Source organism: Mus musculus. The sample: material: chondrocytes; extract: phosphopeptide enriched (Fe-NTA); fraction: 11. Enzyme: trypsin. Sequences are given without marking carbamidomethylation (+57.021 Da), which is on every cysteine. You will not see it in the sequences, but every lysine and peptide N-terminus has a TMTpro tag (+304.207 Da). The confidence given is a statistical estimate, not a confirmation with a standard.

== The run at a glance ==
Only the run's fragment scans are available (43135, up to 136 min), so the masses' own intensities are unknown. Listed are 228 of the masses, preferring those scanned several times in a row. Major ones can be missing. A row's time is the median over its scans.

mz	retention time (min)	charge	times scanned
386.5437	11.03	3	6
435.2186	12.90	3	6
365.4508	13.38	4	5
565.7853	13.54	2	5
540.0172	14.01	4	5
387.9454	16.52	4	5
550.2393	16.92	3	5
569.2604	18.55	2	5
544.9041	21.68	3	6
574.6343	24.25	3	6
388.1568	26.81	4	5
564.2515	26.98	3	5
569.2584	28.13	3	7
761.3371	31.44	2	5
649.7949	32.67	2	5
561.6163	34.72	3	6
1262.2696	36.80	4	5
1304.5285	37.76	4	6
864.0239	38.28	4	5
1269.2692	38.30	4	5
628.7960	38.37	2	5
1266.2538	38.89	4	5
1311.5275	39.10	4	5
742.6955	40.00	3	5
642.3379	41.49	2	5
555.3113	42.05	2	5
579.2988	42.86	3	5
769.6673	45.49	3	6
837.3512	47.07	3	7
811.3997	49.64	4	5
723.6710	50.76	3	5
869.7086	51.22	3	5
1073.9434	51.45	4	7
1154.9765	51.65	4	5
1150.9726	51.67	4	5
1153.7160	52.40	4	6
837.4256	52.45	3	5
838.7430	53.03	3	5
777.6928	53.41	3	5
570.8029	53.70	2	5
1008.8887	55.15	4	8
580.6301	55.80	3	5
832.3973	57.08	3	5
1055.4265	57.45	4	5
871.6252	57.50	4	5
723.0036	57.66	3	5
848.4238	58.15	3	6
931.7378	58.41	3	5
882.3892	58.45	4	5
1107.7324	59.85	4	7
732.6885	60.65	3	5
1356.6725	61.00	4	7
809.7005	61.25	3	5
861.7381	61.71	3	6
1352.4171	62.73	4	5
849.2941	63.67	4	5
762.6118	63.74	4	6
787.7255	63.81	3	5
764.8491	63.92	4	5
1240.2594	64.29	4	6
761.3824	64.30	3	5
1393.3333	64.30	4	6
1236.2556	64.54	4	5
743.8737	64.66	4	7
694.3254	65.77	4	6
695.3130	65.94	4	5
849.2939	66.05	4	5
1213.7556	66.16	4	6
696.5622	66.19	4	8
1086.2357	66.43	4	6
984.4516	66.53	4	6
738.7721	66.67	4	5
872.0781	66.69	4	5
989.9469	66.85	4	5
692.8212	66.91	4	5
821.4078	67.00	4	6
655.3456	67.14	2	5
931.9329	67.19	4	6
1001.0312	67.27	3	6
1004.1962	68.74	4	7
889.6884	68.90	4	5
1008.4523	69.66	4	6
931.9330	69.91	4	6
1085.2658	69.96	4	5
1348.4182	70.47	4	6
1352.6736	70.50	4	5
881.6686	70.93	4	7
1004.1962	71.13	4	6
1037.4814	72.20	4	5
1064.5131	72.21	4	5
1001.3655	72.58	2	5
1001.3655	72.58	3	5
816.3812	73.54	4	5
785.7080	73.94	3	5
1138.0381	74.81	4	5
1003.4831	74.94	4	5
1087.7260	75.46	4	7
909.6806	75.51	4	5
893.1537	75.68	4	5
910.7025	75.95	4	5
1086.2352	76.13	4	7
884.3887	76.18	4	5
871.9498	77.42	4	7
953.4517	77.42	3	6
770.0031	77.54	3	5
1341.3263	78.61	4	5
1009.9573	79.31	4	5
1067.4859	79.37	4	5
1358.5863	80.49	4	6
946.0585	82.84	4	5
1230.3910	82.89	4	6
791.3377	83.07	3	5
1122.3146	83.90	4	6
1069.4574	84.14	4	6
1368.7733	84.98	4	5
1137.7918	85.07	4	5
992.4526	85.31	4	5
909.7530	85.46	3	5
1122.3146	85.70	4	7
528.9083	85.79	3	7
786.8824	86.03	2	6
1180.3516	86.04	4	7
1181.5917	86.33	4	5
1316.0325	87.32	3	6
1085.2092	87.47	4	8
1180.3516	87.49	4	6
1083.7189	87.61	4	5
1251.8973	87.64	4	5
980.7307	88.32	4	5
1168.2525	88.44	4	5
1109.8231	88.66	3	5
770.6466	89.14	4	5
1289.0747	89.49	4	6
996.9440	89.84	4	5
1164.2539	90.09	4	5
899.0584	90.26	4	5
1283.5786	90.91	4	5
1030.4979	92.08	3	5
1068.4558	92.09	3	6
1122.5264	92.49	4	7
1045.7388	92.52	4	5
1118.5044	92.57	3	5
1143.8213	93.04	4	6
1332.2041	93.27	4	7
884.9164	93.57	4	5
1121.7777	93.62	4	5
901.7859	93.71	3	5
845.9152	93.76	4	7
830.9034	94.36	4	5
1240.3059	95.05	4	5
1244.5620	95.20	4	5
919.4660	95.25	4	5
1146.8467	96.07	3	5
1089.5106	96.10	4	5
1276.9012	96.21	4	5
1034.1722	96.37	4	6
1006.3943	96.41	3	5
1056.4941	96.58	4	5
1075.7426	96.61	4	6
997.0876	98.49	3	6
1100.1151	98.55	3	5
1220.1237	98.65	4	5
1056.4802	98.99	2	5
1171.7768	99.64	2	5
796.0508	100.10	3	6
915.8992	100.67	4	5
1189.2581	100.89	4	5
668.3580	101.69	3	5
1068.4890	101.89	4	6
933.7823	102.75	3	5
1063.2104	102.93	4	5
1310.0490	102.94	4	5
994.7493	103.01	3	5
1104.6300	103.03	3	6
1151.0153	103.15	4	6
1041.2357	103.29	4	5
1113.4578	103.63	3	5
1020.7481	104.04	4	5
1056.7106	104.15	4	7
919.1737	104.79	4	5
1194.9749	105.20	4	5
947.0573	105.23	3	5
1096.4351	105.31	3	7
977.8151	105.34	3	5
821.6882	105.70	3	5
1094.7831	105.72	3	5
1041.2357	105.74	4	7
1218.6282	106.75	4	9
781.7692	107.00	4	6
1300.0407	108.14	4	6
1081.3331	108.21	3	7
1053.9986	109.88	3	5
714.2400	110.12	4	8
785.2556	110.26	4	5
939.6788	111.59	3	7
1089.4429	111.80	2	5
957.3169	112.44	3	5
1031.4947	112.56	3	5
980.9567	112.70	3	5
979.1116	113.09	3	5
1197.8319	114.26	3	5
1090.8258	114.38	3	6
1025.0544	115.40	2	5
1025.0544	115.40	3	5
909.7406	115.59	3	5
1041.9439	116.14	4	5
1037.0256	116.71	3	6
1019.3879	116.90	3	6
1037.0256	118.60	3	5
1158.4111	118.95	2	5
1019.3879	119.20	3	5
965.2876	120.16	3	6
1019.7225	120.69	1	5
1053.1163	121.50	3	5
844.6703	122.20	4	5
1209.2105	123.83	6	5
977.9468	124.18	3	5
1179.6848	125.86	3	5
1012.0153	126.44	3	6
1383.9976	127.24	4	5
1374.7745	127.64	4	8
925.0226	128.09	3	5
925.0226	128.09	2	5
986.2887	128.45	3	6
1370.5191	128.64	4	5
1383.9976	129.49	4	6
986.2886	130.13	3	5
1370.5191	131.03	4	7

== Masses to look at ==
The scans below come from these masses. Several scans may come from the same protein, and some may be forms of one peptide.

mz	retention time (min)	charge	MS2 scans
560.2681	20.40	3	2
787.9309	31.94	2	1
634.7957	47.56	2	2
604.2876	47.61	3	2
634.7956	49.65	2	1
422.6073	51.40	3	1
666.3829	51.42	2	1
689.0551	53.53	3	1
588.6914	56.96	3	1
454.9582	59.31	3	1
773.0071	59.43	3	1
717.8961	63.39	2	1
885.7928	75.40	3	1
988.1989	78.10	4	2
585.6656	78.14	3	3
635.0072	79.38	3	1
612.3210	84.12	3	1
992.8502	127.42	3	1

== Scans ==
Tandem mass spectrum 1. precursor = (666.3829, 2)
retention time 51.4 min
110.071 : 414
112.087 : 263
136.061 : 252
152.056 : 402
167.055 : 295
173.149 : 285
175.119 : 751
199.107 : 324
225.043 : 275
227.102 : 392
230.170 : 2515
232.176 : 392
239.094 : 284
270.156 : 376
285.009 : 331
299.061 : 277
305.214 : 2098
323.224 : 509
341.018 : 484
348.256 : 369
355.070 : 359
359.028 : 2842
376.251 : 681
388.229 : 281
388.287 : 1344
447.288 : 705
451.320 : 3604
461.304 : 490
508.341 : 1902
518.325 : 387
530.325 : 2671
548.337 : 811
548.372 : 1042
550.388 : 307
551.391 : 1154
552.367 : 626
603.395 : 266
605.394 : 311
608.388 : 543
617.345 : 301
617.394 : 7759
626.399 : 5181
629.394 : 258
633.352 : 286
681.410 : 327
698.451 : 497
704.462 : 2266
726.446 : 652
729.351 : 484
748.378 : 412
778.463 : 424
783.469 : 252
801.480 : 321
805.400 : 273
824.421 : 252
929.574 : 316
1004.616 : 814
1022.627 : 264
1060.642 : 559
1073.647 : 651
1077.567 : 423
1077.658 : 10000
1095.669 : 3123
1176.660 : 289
Peak labels: y1 = 451.32 | y2 = 508.34 | y3 = 605.39 | y4 = 704.46 | b1 = 376.25 | b2 = 447.29 | b5 = 824.42 | b3-98 = 530.33 | b4-98 = 629.39 | b5-98 = 726.45 | b6-98 = 783.47 | a1 = 348.26 | precursor-98^2 = 617.39 | cleaved tag = 305.21
ID: AAT[Phospho]VPGK
Match probability: 40%
Close rivals: AAVT[Phospho]PGK (25%)

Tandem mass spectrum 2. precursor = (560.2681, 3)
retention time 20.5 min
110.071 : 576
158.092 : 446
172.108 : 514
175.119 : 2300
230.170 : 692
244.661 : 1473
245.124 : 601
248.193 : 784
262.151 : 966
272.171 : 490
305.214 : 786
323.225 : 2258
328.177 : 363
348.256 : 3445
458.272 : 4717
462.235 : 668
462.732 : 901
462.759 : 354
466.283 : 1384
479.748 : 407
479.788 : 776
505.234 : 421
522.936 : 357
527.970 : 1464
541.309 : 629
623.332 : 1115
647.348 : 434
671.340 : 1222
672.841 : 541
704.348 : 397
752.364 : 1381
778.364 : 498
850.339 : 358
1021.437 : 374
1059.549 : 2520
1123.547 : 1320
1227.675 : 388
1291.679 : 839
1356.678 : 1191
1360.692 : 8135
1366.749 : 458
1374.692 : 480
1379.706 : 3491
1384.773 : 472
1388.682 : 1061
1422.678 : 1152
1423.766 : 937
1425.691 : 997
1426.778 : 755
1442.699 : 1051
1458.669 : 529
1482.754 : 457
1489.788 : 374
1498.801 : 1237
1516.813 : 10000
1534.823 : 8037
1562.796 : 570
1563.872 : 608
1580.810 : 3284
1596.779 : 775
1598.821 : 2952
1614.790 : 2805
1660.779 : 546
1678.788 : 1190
Peak labels: y1 = 175.12 | y2 = 262.15 | y4 = 458.27 | b4 = 623.33 | y1-17 = 158.09 | y2-17 = 245.12 | y3-18^2 = 172.11 | y5-98 = 541.31 | y6-17 = 778.36 | y9-98^2 = 479.75 | b5-18 = 752.36 | b9-98 = 1123.55 | precursor = 1678.79 | cleaved tag = 305.21
ID: SSSGM[Oxidation]GGRT[Phospho]PVSR
Match probability: 90%
Close rivals: none
Source protein: RNA binding motif protein, X-linked-like-1 (Rbmxl1, Q91VM5)

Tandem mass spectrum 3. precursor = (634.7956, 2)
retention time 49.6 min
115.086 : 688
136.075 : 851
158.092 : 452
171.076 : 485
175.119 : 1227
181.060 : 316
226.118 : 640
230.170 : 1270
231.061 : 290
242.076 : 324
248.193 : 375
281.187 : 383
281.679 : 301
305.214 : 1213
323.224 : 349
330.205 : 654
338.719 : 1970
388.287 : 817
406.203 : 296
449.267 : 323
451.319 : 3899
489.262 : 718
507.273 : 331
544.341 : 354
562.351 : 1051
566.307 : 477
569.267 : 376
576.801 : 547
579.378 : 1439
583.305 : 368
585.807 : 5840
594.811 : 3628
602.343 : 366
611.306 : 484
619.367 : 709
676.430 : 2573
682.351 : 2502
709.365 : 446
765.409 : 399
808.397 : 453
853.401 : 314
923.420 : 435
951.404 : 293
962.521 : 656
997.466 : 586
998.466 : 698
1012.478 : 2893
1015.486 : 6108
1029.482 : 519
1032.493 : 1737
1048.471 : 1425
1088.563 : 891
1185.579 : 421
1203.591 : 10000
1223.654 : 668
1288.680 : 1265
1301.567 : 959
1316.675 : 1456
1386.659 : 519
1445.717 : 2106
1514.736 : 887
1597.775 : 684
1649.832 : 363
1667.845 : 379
Peak labels: y1 = 175.12 | y4 = 406.20 | y5 = 569.27 | y6 = 682.35 | y1-17 = 158.09 | b2-98 = 489.26 | b3-98 = 602.34 | b4-98 = 765.41 | precursor-98^2 = 585.81 | Imm-Y = 136.08 | cleaved tag = 305.21
ID: S[Phospho]DLYSSGR
Match probability: 99%
Close rivals: none
Source protein: RNA binding motif protein, X-linked-like-1 (Rbmxl1, Q91VM5) (or a close relative)

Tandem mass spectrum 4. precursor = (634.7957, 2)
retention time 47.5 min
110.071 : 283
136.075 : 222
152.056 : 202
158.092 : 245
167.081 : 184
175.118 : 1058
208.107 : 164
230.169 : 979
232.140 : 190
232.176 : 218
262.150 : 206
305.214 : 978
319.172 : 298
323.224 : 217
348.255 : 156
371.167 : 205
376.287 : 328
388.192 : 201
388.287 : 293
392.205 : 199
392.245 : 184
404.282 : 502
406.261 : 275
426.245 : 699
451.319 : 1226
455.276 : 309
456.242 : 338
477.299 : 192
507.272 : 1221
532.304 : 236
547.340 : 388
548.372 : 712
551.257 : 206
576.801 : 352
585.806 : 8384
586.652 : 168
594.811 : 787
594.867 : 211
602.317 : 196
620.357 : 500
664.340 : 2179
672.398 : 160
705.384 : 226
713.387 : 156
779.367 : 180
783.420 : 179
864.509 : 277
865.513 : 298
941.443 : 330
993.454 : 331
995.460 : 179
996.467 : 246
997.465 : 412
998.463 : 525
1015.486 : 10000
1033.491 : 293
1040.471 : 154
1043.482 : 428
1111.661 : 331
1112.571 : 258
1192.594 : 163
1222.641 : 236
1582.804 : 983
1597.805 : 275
Peak labels: y1 = 175.12 | y2 = 232.14 | y3 = 319.17 | b1 = 392.25 | b2 = 507.27 | b3 = 620.36 | b4 = 783.42 | y1-17 = 158.09 | y4-98 = 388.19 | y5-98 = 551.26 | y6-98 = 664.34 | y7-98 = 779.37 | precursor-98^2 = 585.81 | Imm-Y = 136.08 | cleaved tag = 305.21
ID: SDLYS[Phospho]SGR
Match probability: 95%
Close rivals: SDLYSS[Phospho]GR (5%)
Source protein: RNA binding motif protein, X-linked-like-1 (Rbmxl1, Q91VM5) (or a close relative)

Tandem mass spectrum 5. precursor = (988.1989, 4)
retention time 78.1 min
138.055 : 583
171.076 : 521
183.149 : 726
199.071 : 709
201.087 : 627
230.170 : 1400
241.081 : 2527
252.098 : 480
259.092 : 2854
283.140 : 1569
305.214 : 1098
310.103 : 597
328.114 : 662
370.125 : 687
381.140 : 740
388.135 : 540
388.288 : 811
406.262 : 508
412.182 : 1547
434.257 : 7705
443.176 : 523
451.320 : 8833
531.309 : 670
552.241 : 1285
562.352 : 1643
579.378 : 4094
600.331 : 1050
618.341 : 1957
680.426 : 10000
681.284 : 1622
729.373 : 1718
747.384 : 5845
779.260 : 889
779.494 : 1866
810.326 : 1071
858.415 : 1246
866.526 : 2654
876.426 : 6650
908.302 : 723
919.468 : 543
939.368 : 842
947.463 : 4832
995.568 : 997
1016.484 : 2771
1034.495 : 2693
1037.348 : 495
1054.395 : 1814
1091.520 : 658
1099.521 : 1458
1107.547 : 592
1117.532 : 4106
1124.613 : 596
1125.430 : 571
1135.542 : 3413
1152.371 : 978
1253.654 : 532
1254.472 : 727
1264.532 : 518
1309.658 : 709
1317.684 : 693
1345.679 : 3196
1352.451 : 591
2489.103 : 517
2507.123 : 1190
Peak labels: y1 = 451.32 | y2 = 579.38 | y3 = 680.43 | y4 = 779.49 | y5 = 866.53 | y6 = 995.57 | y7 = 1124.61 | y8 = 1253.65 | b1 = 434.26 | b2 = 531.31 | b3 = 618.34 | b4 = 747.38 | b5 = 876.43 | b6 = 947.46 | b7 = 1034.50 | b8 = 1135.54 | b10 = 1345.68 | y2-17 = 562.35 | y20-98 = 2507.12 | b3-18 = 600.33 | b4-18 = 729.37 | b5-18 = 858.42 | b7-18 = 1016.48 | b8-18 = 1117.53 | a1 = 406.26 | a6 = 919.47 | a8 = 1107.55 | a10 = 1317.68 | internal EA = 201.09 | internal EE-18 = 241.08 | internal EE = 259.09 | internal PGQ = 283.14 | internal EEE-18 = 370.13 | internal EEE = 388.14 | internal PGQE = 412.18 | internal PSEE = 443.18 | cleaved tag = 305.21
ID: EPSEEASTPLPGQES[Phospho]AEEEDAEEEESVTQK
Match probability: 99%
Close rivals: none
Source protein: Zinc finger protein 142 (Znf142, G5E869)

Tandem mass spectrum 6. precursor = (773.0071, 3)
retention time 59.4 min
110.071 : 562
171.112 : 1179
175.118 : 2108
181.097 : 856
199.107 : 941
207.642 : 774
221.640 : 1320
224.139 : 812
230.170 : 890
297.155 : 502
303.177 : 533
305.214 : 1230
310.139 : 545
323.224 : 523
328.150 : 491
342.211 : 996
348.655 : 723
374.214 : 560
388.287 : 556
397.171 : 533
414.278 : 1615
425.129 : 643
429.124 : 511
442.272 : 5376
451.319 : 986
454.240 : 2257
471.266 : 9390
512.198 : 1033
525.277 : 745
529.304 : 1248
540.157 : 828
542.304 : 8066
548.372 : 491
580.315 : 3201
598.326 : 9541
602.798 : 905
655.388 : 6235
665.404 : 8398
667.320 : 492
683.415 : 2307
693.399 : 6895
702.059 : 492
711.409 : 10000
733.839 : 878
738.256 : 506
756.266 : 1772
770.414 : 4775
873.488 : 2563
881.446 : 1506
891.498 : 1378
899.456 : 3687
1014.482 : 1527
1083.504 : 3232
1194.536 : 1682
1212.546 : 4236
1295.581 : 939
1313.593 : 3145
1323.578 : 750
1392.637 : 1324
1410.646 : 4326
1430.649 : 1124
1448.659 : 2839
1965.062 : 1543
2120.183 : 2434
Peak labels: y1 = 175.12 | y2 = 303.18 | y3 = 374.21 | y4 = 471.27 | y5 = 542.30 | y6 = 655.39 | y7 = 770.41 | y8 = 899.46 | y9 = 1014.48 | b1 = 442.27 | b1^2 = 221.64 | b2 = 529.30 | b3^2 = 348.66 | y4-17 = 454.24 | y5-17 = 525.28 | y8-18 = 881.45 | y10-98 = 1083.50 | y11-98 = 1212.55 | y12-98 = 1313.59 | y13-98 = 1410.65 | b3-98 = 598.33 | b4-98 = 711.41 | a1 = 414.28 | internal PT-28 = 171.11 | internal PT-18 = 181.10 | internal PT = 199.11 | internal PAQ = 297.16 | internal PTE-18 = 310.14 | internal PTE = 328.15 | Imm-H = 110.07 | cleaved tag = 305.21
ID: HSS[Phospho]LPTES[Phospho]DEDIAPAQR
Match probability: 98%
Close rivals: none
Source protein: AP-3 complex subunit delta-1 (Ap3d1, O54774)

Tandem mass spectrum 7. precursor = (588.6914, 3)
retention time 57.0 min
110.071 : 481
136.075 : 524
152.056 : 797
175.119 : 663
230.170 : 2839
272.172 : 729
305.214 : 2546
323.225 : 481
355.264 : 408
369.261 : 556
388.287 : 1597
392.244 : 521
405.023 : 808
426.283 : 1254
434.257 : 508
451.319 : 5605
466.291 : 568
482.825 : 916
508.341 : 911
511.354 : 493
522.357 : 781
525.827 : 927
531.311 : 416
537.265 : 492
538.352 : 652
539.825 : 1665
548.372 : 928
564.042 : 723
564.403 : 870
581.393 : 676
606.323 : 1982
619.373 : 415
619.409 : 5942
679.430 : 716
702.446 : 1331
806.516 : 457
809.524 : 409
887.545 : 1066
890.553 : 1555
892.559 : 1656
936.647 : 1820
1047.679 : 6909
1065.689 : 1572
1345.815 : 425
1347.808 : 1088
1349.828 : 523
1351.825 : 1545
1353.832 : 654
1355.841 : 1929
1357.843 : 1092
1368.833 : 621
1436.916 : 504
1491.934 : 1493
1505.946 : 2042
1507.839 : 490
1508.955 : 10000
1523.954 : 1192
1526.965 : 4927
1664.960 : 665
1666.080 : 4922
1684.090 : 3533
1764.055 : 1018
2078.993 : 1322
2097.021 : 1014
Peak labels: y1 = 451.32 | y2 = 522.36 | y3 = 619.41 | b1^2 = 369.26 | b2^2 = 426.28 | b3^2 = 482.83 | y4-98 = 702.45 | b4-98 = 1047.68 | a3 = 936.65 | precursor = 1764.06 | cleaved tag = 305.21
ID: KNIT[Phospho]PAK
Match probability: 99%
Close rivals: none
Source protein: Nucleolin (Ncl, P09405)

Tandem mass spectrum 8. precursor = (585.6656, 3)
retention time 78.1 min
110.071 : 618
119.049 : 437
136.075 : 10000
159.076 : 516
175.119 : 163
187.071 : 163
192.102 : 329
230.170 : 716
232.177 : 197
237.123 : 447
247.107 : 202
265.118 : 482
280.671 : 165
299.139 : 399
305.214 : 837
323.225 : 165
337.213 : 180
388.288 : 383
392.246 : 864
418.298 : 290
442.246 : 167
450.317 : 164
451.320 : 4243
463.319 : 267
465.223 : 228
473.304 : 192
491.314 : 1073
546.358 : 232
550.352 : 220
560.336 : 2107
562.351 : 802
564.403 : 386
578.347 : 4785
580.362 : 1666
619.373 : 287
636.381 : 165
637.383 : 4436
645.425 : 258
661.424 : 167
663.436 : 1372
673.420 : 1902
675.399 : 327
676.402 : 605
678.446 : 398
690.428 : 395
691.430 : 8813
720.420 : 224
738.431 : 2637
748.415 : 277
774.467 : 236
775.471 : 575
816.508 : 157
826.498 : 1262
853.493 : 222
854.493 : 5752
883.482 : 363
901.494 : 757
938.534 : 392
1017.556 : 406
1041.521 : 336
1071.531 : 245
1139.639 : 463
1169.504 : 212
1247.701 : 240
Peak labels: y1 = 451.32 | y2 = 580.36 | y3 = 637.38 | y4 = 738.43 | y5 = 901.49 | b1 = 392.25 | b2 = 491.31 | b3 = 578.35 | b4 = 691.43 | b5 = 854.49 | b6 = 1017.56 | y2-18 = 562.35 | y3-18 = 619.37 | y4-18 = 720.42 | y5-18 = 883.48 | y5-18^2 = 442.25 | b2-18 = 473.30 | b3-18 = 560.34 | b4-18 = 673.42 | a2 = 463.32 | a3 = 550.35 | a4 = 663.44 | a5 = 826.50 | internal TG = 159.08 | internal GE = 187.07 | internal YT-28 = 237.12 | internal YT-18 = 247.11 | internal YT = 265.12 | Imm-Y = 136.08 | cleaved tag = 305.21
ID: SVSLYYTGEK
Match probability: 99%
Close rivals: none
Source protein: Nucleolin (Ncl, P09405)
Likely also present: IGAEVYHNLK, 3+, precursor 584.68. Ions: b3 = 546.36 | y2 = 564.40 | b4 = 675.40 | y3 = 678.45 | b5 = 774.47

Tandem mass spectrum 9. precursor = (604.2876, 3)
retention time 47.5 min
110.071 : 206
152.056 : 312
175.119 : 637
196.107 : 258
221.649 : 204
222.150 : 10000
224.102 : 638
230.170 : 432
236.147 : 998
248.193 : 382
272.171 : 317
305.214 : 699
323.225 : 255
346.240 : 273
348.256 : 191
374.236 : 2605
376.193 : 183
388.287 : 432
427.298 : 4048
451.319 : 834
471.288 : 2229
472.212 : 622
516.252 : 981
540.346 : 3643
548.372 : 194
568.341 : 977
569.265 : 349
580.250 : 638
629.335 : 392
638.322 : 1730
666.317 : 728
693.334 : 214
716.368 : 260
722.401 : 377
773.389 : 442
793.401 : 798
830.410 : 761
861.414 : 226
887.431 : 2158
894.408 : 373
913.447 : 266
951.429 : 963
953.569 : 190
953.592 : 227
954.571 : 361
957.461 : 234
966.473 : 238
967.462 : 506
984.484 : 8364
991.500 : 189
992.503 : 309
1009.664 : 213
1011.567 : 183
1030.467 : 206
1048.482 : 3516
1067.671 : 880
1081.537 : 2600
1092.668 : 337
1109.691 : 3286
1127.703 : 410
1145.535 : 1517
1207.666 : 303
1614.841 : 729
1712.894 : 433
Peak labels: y1 = 175.12 | y3 = 376.19 | y5 = 580.25 | y6 = 693.33 | y9 = 894.41 | y10 = 951.43 | y11 = 1048.48 | y12 = 1145.54 | b1 = 472.21 | b2 = 569.27 | b3 = 666.32 | y5-64 = 516.25 | y6-64 = 629.34 | y7-64 = 716.37 | y8-64 = 773.39 | y9-64 = 830.41 | y10-64 = 887.43 | y11-64 = 984.48 | y11-18 = 1030.47 | y12-64 = 1081.54 | b2-98 = 471.29 | b3-98 = 568.34 | a3 = 638.32 | cleaved tag = 305.21
ID: S[Phospho]PPPPGGGSLGM[Oxidation]NSR
Match probability: 99%
Close rivals: none
Source protein: Myocyte-specific enhancer factor 2A (Mef2a, Q60929)

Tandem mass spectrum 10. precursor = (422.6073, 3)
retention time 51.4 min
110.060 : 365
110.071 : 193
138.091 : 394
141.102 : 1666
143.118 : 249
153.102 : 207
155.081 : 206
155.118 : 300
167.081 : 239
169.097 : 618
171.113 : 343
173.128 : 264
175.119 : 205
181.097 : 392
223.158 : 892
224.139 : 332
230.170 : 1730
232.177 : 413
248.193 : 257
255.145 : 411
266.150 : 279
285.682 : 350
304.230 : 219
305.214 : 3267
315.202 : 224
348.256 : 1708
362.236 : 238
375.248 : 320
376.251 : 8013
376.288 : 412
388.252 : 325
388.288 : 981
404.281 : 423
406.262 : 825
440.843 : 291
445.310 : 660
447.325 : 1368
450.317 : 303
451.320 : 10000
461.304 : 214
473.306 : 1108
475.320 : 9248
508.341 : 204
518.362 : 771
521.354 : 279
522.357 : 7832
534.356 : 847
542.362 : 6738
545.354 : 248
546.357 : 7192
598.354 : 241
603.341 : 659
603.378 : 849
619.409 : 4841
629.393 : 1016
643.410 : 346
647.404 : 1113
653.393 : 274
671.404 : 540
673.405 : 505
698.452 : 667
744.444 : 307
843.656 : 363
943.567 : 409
Peak labels: y1 = 451.32 | y2 = 522.36 | y3 = 619.41 | b1 = 376.25 | b2 = 475.32 | b3 = 546.36 | b4 = 647.40 | b4-18 = 629.39 | a1 = 348.26 | a2 = 447.33 | a3 = 518.36 | internal PA-28 = 141.10 | internal VA-28 = 143.12 | internal PA = 169.10 | internal VA = 171.11 | cleaved tag = 305.21
ID: AVATPAK
Match probability: 99%
Close rivals: none
Source protein: Nucleolin (Ncl, P09405)

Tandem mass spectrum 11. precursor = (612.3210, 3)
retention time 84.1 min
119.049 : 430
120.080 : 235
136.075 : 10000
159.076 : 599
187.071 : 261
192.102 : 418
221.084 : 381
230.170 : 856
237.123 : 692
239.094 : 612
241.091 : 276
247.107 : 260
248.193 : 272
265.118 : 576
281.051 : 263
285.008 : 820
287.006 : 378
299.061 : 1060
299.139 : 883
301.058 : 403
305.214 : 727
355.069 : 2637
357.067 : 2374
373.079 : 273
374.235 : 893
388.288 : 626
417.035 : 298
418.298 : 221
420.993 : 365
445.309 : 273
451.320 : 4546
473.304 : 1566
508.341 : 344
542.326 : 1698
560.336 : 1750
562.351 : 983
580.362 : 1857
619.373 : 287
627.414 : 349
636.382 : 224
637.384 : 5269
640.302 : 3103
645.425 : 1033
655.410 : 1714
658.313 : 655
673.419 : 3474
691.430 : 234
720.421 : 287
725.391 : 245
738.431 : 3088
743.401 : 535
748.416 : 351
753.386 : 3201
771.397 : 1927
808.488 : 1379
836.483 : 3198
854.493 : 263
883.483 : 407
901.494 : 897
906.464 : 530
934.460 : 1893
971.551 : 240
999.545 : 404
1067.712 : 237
Compared with scan 8, this peptide measures about 79.97 Da heavier. Recurring here: that scan's y1, y2, y3, y4 and y5. Shifted by that mass: scan 8's b3 to 658.31, b4 to 771.40, b5 to 934.46.
Peak labels: y1 = 451.32 | y2 = 580.36 | y3 = 637.38 | y4 = 738.43 | y5 = 901.49 | b3 = 658.31 | b4 = 771.40 | b5 = 934.46 | y2-18 = 562.35 | y3-18 = 619.37 | y4-18 = 720.42 | y5-18 = 883.48 | b2-98 = 473.30 | b3-98 = 560.34 | b3-18 = 640.30 | b4-98 = 673.42 | b4-18 = 753.39 | b5-98 = 836.48 | b6-98 = 999.55 | a4 = 743.40 | a5 = 906.46 | internal TG = 159.08 | internal GE = 187.07 | internal YT-28 = 237.12 | internal YT-18 = 247.11 | internal YT = 265.12 | Imm-Y = 136.08 | cleaved tag = 305.21
ID: S[Phospho]VSLYYTGEK
Match probability: 99%
Close rivals: none
Source protein: Nucleolin (Ncl, P09405)

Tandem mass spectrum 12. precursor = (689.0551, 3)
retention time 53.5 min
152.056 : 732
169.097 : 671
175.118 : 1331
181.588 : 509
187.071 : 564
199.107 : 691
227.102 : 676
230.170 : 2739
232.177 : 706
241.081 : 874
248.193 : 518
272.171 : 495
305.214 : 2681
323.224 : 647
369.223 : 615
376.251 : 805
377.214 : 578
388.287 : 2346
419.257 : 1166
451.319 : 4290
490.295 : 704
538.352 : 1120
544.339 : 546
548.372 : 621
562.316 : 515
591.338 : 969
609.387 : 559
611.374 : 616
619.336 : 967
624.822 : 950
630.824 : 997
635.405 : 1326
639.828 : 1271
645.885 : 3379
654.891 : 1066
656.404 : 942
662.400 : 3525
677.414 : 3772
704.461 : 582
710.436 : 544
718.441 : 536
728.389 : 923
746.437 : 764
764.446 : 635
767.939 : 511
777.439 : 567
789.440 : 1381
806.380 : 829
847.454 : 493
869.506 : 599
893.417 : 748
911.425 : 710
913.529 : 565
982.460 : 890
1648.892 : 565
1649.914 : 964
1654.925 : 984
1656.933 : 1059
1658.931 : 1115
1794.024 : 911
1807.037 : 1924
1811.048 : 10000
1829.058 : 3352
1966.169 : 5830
Peak labels: y1 = 451.32 | y3 = 677.41 | b1 = 419.26 | b2 = 490.30 | b3 = 619.34 | b5 = 789.44 | b6^2 = 611.37 | y4-98 = 746.44 | b7-98^2 = 645.89 | a3 = 591.34 | cleaved tag = 305.21
ID: NAEAVKS[Phospho]PEK
Match probability: 99%
Close rivals: none
Source protein: AP-3 complex subunit delta-1 (Ap3d1, O54774)

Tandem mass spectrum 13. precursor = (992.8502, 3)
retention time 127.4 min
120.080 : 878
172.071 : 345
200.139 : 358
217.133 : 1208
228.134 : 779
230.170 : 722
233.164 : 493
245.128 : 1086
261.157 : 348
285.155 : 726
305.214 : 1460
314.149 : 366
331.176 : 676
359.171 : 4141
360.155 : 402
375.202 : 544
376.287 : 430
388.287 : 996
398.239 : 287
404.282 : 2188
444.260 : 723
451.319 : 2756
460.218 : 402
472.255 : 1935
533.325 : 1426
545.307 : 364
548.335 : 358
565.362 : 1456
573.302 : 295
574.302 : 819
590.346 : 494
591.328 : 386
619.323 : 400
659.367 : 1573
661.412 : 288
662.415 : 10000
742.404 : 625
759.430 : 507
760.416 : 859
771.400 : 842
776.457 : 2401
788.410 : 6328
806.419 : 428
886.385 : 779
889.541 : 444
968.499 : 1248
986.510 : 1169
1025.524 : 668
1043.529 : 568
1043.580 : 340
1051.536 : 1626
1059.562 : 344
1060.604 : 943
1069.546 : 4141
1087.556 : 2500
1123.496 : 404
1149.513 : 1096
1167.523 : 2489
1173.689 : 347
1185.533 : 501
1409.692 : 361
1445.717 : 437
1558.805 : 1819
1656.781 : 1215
Peak labels: y1 = 451.32 | y2 = 565.36 | y3 = 662.42 | y4 = 776.46 | y5 = 889.54 | y7 = 1060.60 | y8 = 1173.69 | b1 = 404.28 | b2 = 533.33 | b3 = 590.35 | b5 = 886.39 | b8 = 1185.53 | b12 = 1656.78 | y2-17 = 548.34 | y4-17 = 759.43 | y7-17 = 1043.58 | b4-98 = 659.37 | b5-98 = 788.41 | b7-98 = 986.51 | b8-98 = 1087.56 | b8-18 = 1167.52 | b11-98 = 1445.72 | b12-98 = 1558.81 | a1 = 376.29 | internal GN = 172.07 | internal NL-28 = 200.14 | internal PF-28 = 217.13 | internal NL = 228.13 | internal LF-28 = 233.16 | internal PF = 245.13 | internal LF = 261.16 | internal IGN = 285.16 | internal PFN = 359.17 | internal FNL = 375.20 | internal IGNL = 398.24 | internal TPFN = 460.22 | internal PFNL = 472.26 | internal PFNLF = 619.32 | Imm-F = 120.08 | cleaved tag = 305.21
ID: VEGS[Phospho]EPTTPFNLFIGNLNPNK
Match probability: 95%
Close rivals: none
Source protein: Nucleolin (Ncl, P09405)

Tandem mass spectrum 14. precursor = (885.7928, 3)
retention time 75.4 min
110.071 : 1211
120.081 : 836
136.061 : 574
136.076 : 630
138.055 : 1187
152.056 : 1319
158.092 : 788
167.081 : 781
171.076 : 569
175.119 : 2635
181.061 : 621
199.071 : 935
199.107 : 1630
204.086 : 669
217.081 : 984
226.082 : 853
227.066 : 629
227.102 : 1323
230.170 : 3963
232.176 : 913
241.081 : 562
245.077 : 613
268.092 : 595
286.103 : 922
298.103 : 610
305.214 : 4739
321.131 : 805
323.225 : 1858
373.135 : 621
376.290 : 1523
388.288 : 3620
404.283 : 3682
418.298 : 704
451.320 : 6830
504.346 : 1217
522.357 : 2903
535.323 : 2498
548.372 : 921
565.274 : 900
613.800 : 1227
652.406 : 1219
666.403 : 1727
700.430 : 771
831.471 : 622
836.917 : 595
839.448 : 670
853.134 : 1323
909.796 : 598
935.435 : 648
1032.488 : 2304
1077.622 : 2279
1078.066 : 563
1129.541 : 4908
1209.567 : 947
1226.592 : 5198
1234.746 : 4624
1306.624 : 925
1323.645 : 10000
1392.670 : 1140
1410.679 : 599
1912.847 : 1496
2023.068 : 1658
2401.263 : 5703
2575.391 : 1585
Peak labels: y1 = 175.12 | y10 = 935.44 | y11 = 1032.49 | y12 = 1129.54 | y12^2 = 565.27 | y13 = 1226.59 | y13^2 = 613.80 | y14 = 1323.65 | b1 = 404.28 | b2 = 535.32 | y1-17 = 158.09 | y13-17 = 1209.57 | y14-17 = 1306.62 | y15-98 = 1392.67 | y18-98 = 2023.07 | b6-98 = 1234.75 | b7-98^2 = 666.40 | a1 = 376.29 | precursor-98^3 = 853.13 | internal PT = 199.11 | cleaved tag = 305.21
ID: VMPTKS[Phospho]PPPPGGGSLGMNSR
Match probability: 50%
Close rivals: VMPT[Phospho]KSPPPPGGGSLGMNSR (40%)
Source protein: Myocyte-specific enhancer factor 2A (Mef2a, Q60929)

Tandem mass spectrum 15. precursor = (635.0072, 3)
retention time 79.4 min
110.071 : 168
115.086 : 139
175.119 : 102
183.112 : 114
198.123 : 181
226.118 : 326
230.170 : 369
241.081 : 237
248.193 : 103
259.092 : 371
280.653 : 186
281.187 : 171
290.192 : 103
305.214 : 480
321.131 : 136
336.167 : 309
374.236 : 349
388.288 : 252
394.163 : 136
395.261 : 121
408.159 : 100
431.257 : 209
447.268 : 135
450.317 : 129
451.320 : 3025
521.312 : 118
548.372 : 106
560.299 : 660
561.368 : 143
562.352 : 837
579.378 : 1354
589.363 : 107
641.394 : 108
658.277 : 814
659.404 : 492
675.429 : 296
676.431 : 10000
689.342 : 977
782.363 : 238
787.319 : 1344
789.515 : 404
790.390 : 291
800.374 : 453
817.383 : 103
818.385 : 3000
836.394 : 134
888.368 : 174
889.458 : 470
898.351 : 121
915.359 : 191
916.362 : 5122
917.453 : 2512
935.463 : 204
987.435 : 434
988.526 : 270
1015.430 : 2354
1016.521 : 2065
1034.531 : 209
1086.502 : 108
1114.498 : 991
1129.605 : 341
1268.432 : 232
Peak labels: y1 = 451.32 | y2 = 579.38 | y2^2 = 290.19 | y3 = 676.43 | y4 = 789.52 | y4^2 = 395.26 | b3 = 658.28 | b4 = 787.32 | b5 = 916.36 | b6 = 1015.43 | b7 = 1114.50 | y2-18 = 561.37 | y2-17 = 562.35 | y3-17 = 659.40 | b2-98 = 431.26 | b3-98 = 560.30 | b4-98 = 689.34 | b5-98 = 818.39 | b5-18 = 898.35 | b6-98 = 917.45 | b7-98 = 1016.52 | b8-98 = 1129.61 | a5 = 888.37 | a6 = 987.44 | a7 = 1086.50 | internal PQ-28 = 198.12 | internal PQ = 226.12 | internal EE-18 = 241.08 | internal EE = 259.09 | cleaved tag = 305.21
ID: S[Phospho]GEEEVVIPQK
Match probability: 99%
Close rivals: none
Source protein: Nucleolin (Ncl, P09405)

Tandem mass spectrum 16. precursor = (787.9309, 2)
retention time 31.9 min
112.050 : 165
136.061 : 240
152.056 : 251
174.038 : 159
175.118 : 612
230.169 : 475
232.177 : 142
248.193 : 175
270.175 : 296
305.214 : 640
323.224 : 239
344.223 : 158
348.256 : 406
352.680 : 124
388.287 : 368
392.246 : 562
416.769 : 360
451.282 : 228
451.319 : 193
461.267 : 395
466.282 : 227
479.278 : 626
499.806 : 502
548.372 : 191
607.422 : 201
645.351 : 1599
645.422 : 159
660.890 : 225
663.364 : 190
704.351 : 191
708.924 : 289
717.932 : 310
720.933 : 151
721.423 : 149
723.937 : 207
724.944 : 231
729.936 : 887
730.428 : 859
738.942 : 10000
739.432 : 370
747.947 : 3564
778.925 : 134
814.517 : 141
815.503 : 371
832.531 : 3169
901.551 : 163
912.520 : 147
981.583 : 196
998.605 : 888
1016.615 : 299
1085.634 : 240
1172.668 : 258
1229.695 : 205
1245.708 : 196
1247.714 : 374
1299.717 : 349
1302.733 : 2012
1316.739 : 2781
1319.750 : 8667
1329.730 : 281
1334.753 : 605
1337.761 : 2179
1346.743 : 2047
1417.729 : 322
Peak labels: y1 = 175.12 | y2 = 607.42 | y4 = 832.53 | y4^2 = 416.77 | b1 = 392.25 | b2 = 479.28 | y4-18 = 814.52 | y4-17 = 815.50 | y5-98 = 901.55 | y6-98 = 998.61 | y6-98^2 = 499.81 | y7-98 = 1085.63 | b2-18 = 461.27 | b4-98 = 645.35 | a2 = 451.28 | precursor-98^2 = 738.94 | precursor-18^2 = 778.93 | cleaved tag = 305.21
ID: SSPS[Phospho]PQKR
Match probability: 99%
Close rivals: none
Source protein: AP-3 complex subunit delta-1 (Ap3d1, O54774)

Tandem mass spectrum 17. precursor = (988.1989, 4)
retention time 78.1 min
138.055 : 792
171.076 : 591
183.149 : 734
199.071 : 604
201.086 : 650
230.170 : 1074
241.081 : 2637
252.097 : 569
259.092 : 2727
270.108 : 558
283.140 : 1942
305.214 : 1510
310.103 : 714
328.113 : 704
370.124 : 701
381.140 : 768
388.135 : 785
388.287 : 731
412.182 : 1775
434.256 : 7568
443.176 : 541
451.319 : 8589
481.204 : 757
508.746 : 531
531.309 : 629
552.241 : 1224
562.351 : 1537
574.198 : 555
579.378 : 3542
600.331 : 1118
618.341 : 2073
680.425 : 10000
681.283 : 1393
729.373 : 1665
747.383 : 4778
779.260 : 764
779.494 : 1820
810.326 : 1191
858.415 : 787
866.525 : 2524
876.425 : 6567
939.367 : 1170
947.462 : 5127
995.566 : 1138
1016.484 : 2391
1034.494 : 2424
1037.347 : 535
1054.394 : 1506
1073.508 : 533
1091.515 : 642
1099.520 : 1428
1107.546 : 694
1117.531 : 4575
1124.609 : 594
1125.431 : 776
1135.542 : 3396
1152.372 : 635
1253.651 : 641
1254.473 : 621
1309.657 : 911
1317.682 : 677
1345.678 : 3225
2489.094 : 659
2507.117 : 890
The same precursor as scan 5 and at about the same time. Shared peaks include scan 5's y1, y2, y3, y4, y5, y6, y7 and y8.
Peak labels: y1 = 451.32 | y2 = 579.38 | y3 = 680.43 | y4 = 779.49 | y5 = 866.53 | y6 = 995.57 | y7 = 1124.61 | y8 = 1253.65 | b1 = 434.26 | b2 = 531.31 | b3 = 618.34 | b4 = 747.38 | b5 = 876.43 | b6 = 947.46 | b7 = 1034.49 | b8 = 1135.54 | b10 = 1345.68 | y2-17 = 562.35 | y20-98 = 2507.12 | b3-18 = 600.33 | b4-18 = 729.37 | b5-18 = 858.42 | b7-18 = 1016.48 | b8-18 = 1117.53 | a8 = 1107.55 | a10 = 1317.68 | internal EA = 201.09 | internal EE-18 = 241.08 | internal EE = 259.09 | internal PGQ = 283.14 | internal EEE-18 = 370.12 | internal EEE = 388.14 | internal PGQE = 412.18 | internal PSEE = 443.18 | cleaved tag = 305.21
ID: EPSEEASTPLPGQES[Phospho]AEEEDAEEEESVTQK
Match probability: 99%
Close rivals: none
Source protein: Zinc finger protein 142 (Znf142, G5E869)

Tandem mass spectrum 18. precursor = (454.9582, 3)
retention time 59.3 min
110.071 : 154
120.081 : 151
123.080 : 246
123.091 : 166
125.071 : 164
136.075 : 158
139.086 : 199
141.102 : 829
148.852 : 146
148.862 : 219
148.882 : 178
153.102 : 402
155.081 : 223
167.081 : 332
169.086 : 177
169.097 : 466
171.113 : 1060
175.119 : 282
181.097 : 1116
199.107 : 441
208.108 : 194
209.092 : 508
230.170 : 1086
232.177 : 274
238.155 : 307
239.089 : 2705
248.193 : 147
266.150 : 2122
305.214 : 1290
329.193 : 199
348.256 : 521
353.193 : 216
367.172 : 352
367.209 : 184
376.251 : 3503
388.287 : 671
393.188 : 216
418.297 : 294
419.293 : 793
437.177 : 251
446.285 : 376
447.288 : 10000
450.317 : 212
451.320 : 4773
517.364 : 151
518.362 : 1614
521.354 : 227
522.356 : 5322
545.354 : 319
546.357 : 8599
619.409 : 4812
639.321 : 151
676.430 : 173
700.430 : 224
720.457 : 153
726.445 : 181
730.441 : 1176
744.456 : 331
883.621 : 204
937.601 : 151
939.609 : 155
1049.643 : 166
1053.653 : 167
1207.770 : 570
Peak labels: y1 = 451.32 | y2 = 522.36 | y3 = 619.41 | y4 = 720.46 | b1 = 376.25 | b2 = 447.29 | b3 = 546.36 | b5 = 744.46 | b5-18 = 726.45 | a1 = 348.26 | a2 = 419.29 | a3 = 518.36 | internal PA-28 = 141.10 | internal PA = 169.10 | internal AV = 171.11 | internal PT-18 = 181.10 | internal PT = 199.11 | cleaved tag = 305.21
ID: AAVPTPAK
Match probability: 99%
Close rivals: none
Source protein: Nucleolin (Ncl, P09405)

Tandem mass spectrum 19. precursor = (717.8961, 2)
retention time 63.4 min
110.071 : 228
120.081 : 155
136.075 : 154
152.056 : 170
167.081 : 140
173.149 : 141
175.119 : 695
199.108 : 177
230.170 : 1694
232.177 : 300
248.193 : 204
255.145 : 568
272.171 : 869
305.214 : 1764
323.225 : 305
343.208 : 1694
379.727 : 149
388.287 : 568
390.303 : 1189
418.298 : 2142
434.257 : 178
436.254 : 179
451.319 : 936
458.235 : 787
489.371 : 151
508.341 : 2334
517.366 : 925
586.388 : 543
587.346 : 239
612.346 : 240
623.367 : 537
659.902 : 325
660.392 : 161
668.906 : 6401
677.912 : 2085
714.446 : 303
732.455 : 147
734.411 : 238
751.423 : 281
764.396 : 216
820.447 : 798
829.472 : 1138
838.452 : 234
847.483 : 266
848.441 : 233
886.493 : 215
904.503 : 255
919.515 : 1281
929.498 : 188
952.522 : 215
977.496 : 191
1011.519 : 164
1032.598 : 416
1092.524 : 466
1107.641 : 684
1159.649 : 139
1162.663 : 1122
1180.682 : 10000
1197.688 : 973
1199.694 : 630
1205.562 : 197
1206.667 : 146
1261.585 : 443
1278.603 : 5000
Peak labels: y1 = 451.32 | y2 = 508.34 | y3 = 623.37 | y4 = 751.42 | b1 = 418.30 | b2 = 517.37 | y5-98 = 820.45 | y6-98 = 919.52 | b3-98 = 586.39 | b4-98 = 714.45 | b5-98 = 829.47 | b6-98 = 886.49 | a1 = 390.30 | a2 = 489.37 | precursor-98^2 = 668.91 | cleaved tag = 305.21
ID: LVS[Phospho]QDGK
Match probability: 99%
Close rivals: none
Source protein: Nucleolin (Ncl, P09405)

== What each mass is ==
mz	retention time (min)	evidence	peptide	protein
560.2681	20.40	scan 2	SSSGM[Oxidation]GGRT[Phospho]PVSR	Rbmxl1
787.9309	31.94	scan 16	SSPS[Phospho]PQKR	Ap3d1
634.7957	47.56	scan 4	SDLYS[Phospho]SGR (site uncertain)	Rbmxl1 (or a close relative)
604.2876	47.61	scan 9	S[Phospho]PPPPGGGSLGM[Oxidation]NSR	Mef2a
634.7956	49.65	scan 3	S[Phospho]DLYSSGR	Rbmxl1 (or a close relative)
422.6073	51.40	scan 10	AVATPAK	Ncl
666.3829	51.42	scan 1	AAT[Phospho]VPGK (only a guess)	-
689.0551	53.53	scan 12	NAEAVKS[Phospho]PEK	Ap3d1
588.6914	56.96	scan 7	KNIT[Phospho]PAK	Ncl
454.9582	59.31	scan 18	AAVPTPAK	Ncl
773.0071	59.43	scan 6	HSS[Phospho]LPTES[Phospho]DEDIAPAQR	Ap3d1
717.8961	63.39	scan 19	LVS[Phospho]QDGK	Ncl
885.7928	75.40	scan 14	VMPTKS[Phospho]PPPPGGGSLGMNSR (site uncertain)	Mef2a
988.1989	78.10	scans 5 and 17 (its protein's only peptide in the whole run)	EPSEEASTPLPGQES[Phospho]AEEEDAEEEESVTQK	Znf142 (rests on one peptide)
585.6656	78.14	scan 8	SVSLYYTGEK	Ncl
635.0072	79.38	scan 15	S[Phospho]GEEEVVIPQK	Ncl
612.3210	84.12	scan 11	S[Phospho]VSLYYTGEK	Ncl
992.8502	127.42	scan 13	VEGS[Phospho]EPTTPFNLFIGNLNPNK	Ncl

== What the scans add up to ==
- Scans 2, 3 and 4: 2 peptides of RNA binding motif protein, X-linked-like-1 (Rbmxl1, Q91VM5). These scans cover residues 170-182 and 329-336 of its 388 residues. 1 of the peptides could also come from a close relative.
- Scans 6, 12 and 16: 3 peptides of AP-3 complex subunit delta-1 (Ap3d1, O54774). These scans cover residues 685-692, 753-769 and 819-828 of its 1199 residues.
- Scans 7, 8, 10, 11, 13, 15, 18 and 19: 7 peptides of Nucleolin (Ncl, P09405). These scans cover residues 41-51, 72-79, 89-102, 300-320, 423-429 and 460-469 of its 707 residues.
- Scans 9 and 14: 2 peptides of Myocyte-specific enhancer factor 2A (Mef2a, Q60929). These scans cover residues 248-267 of its 498 residues.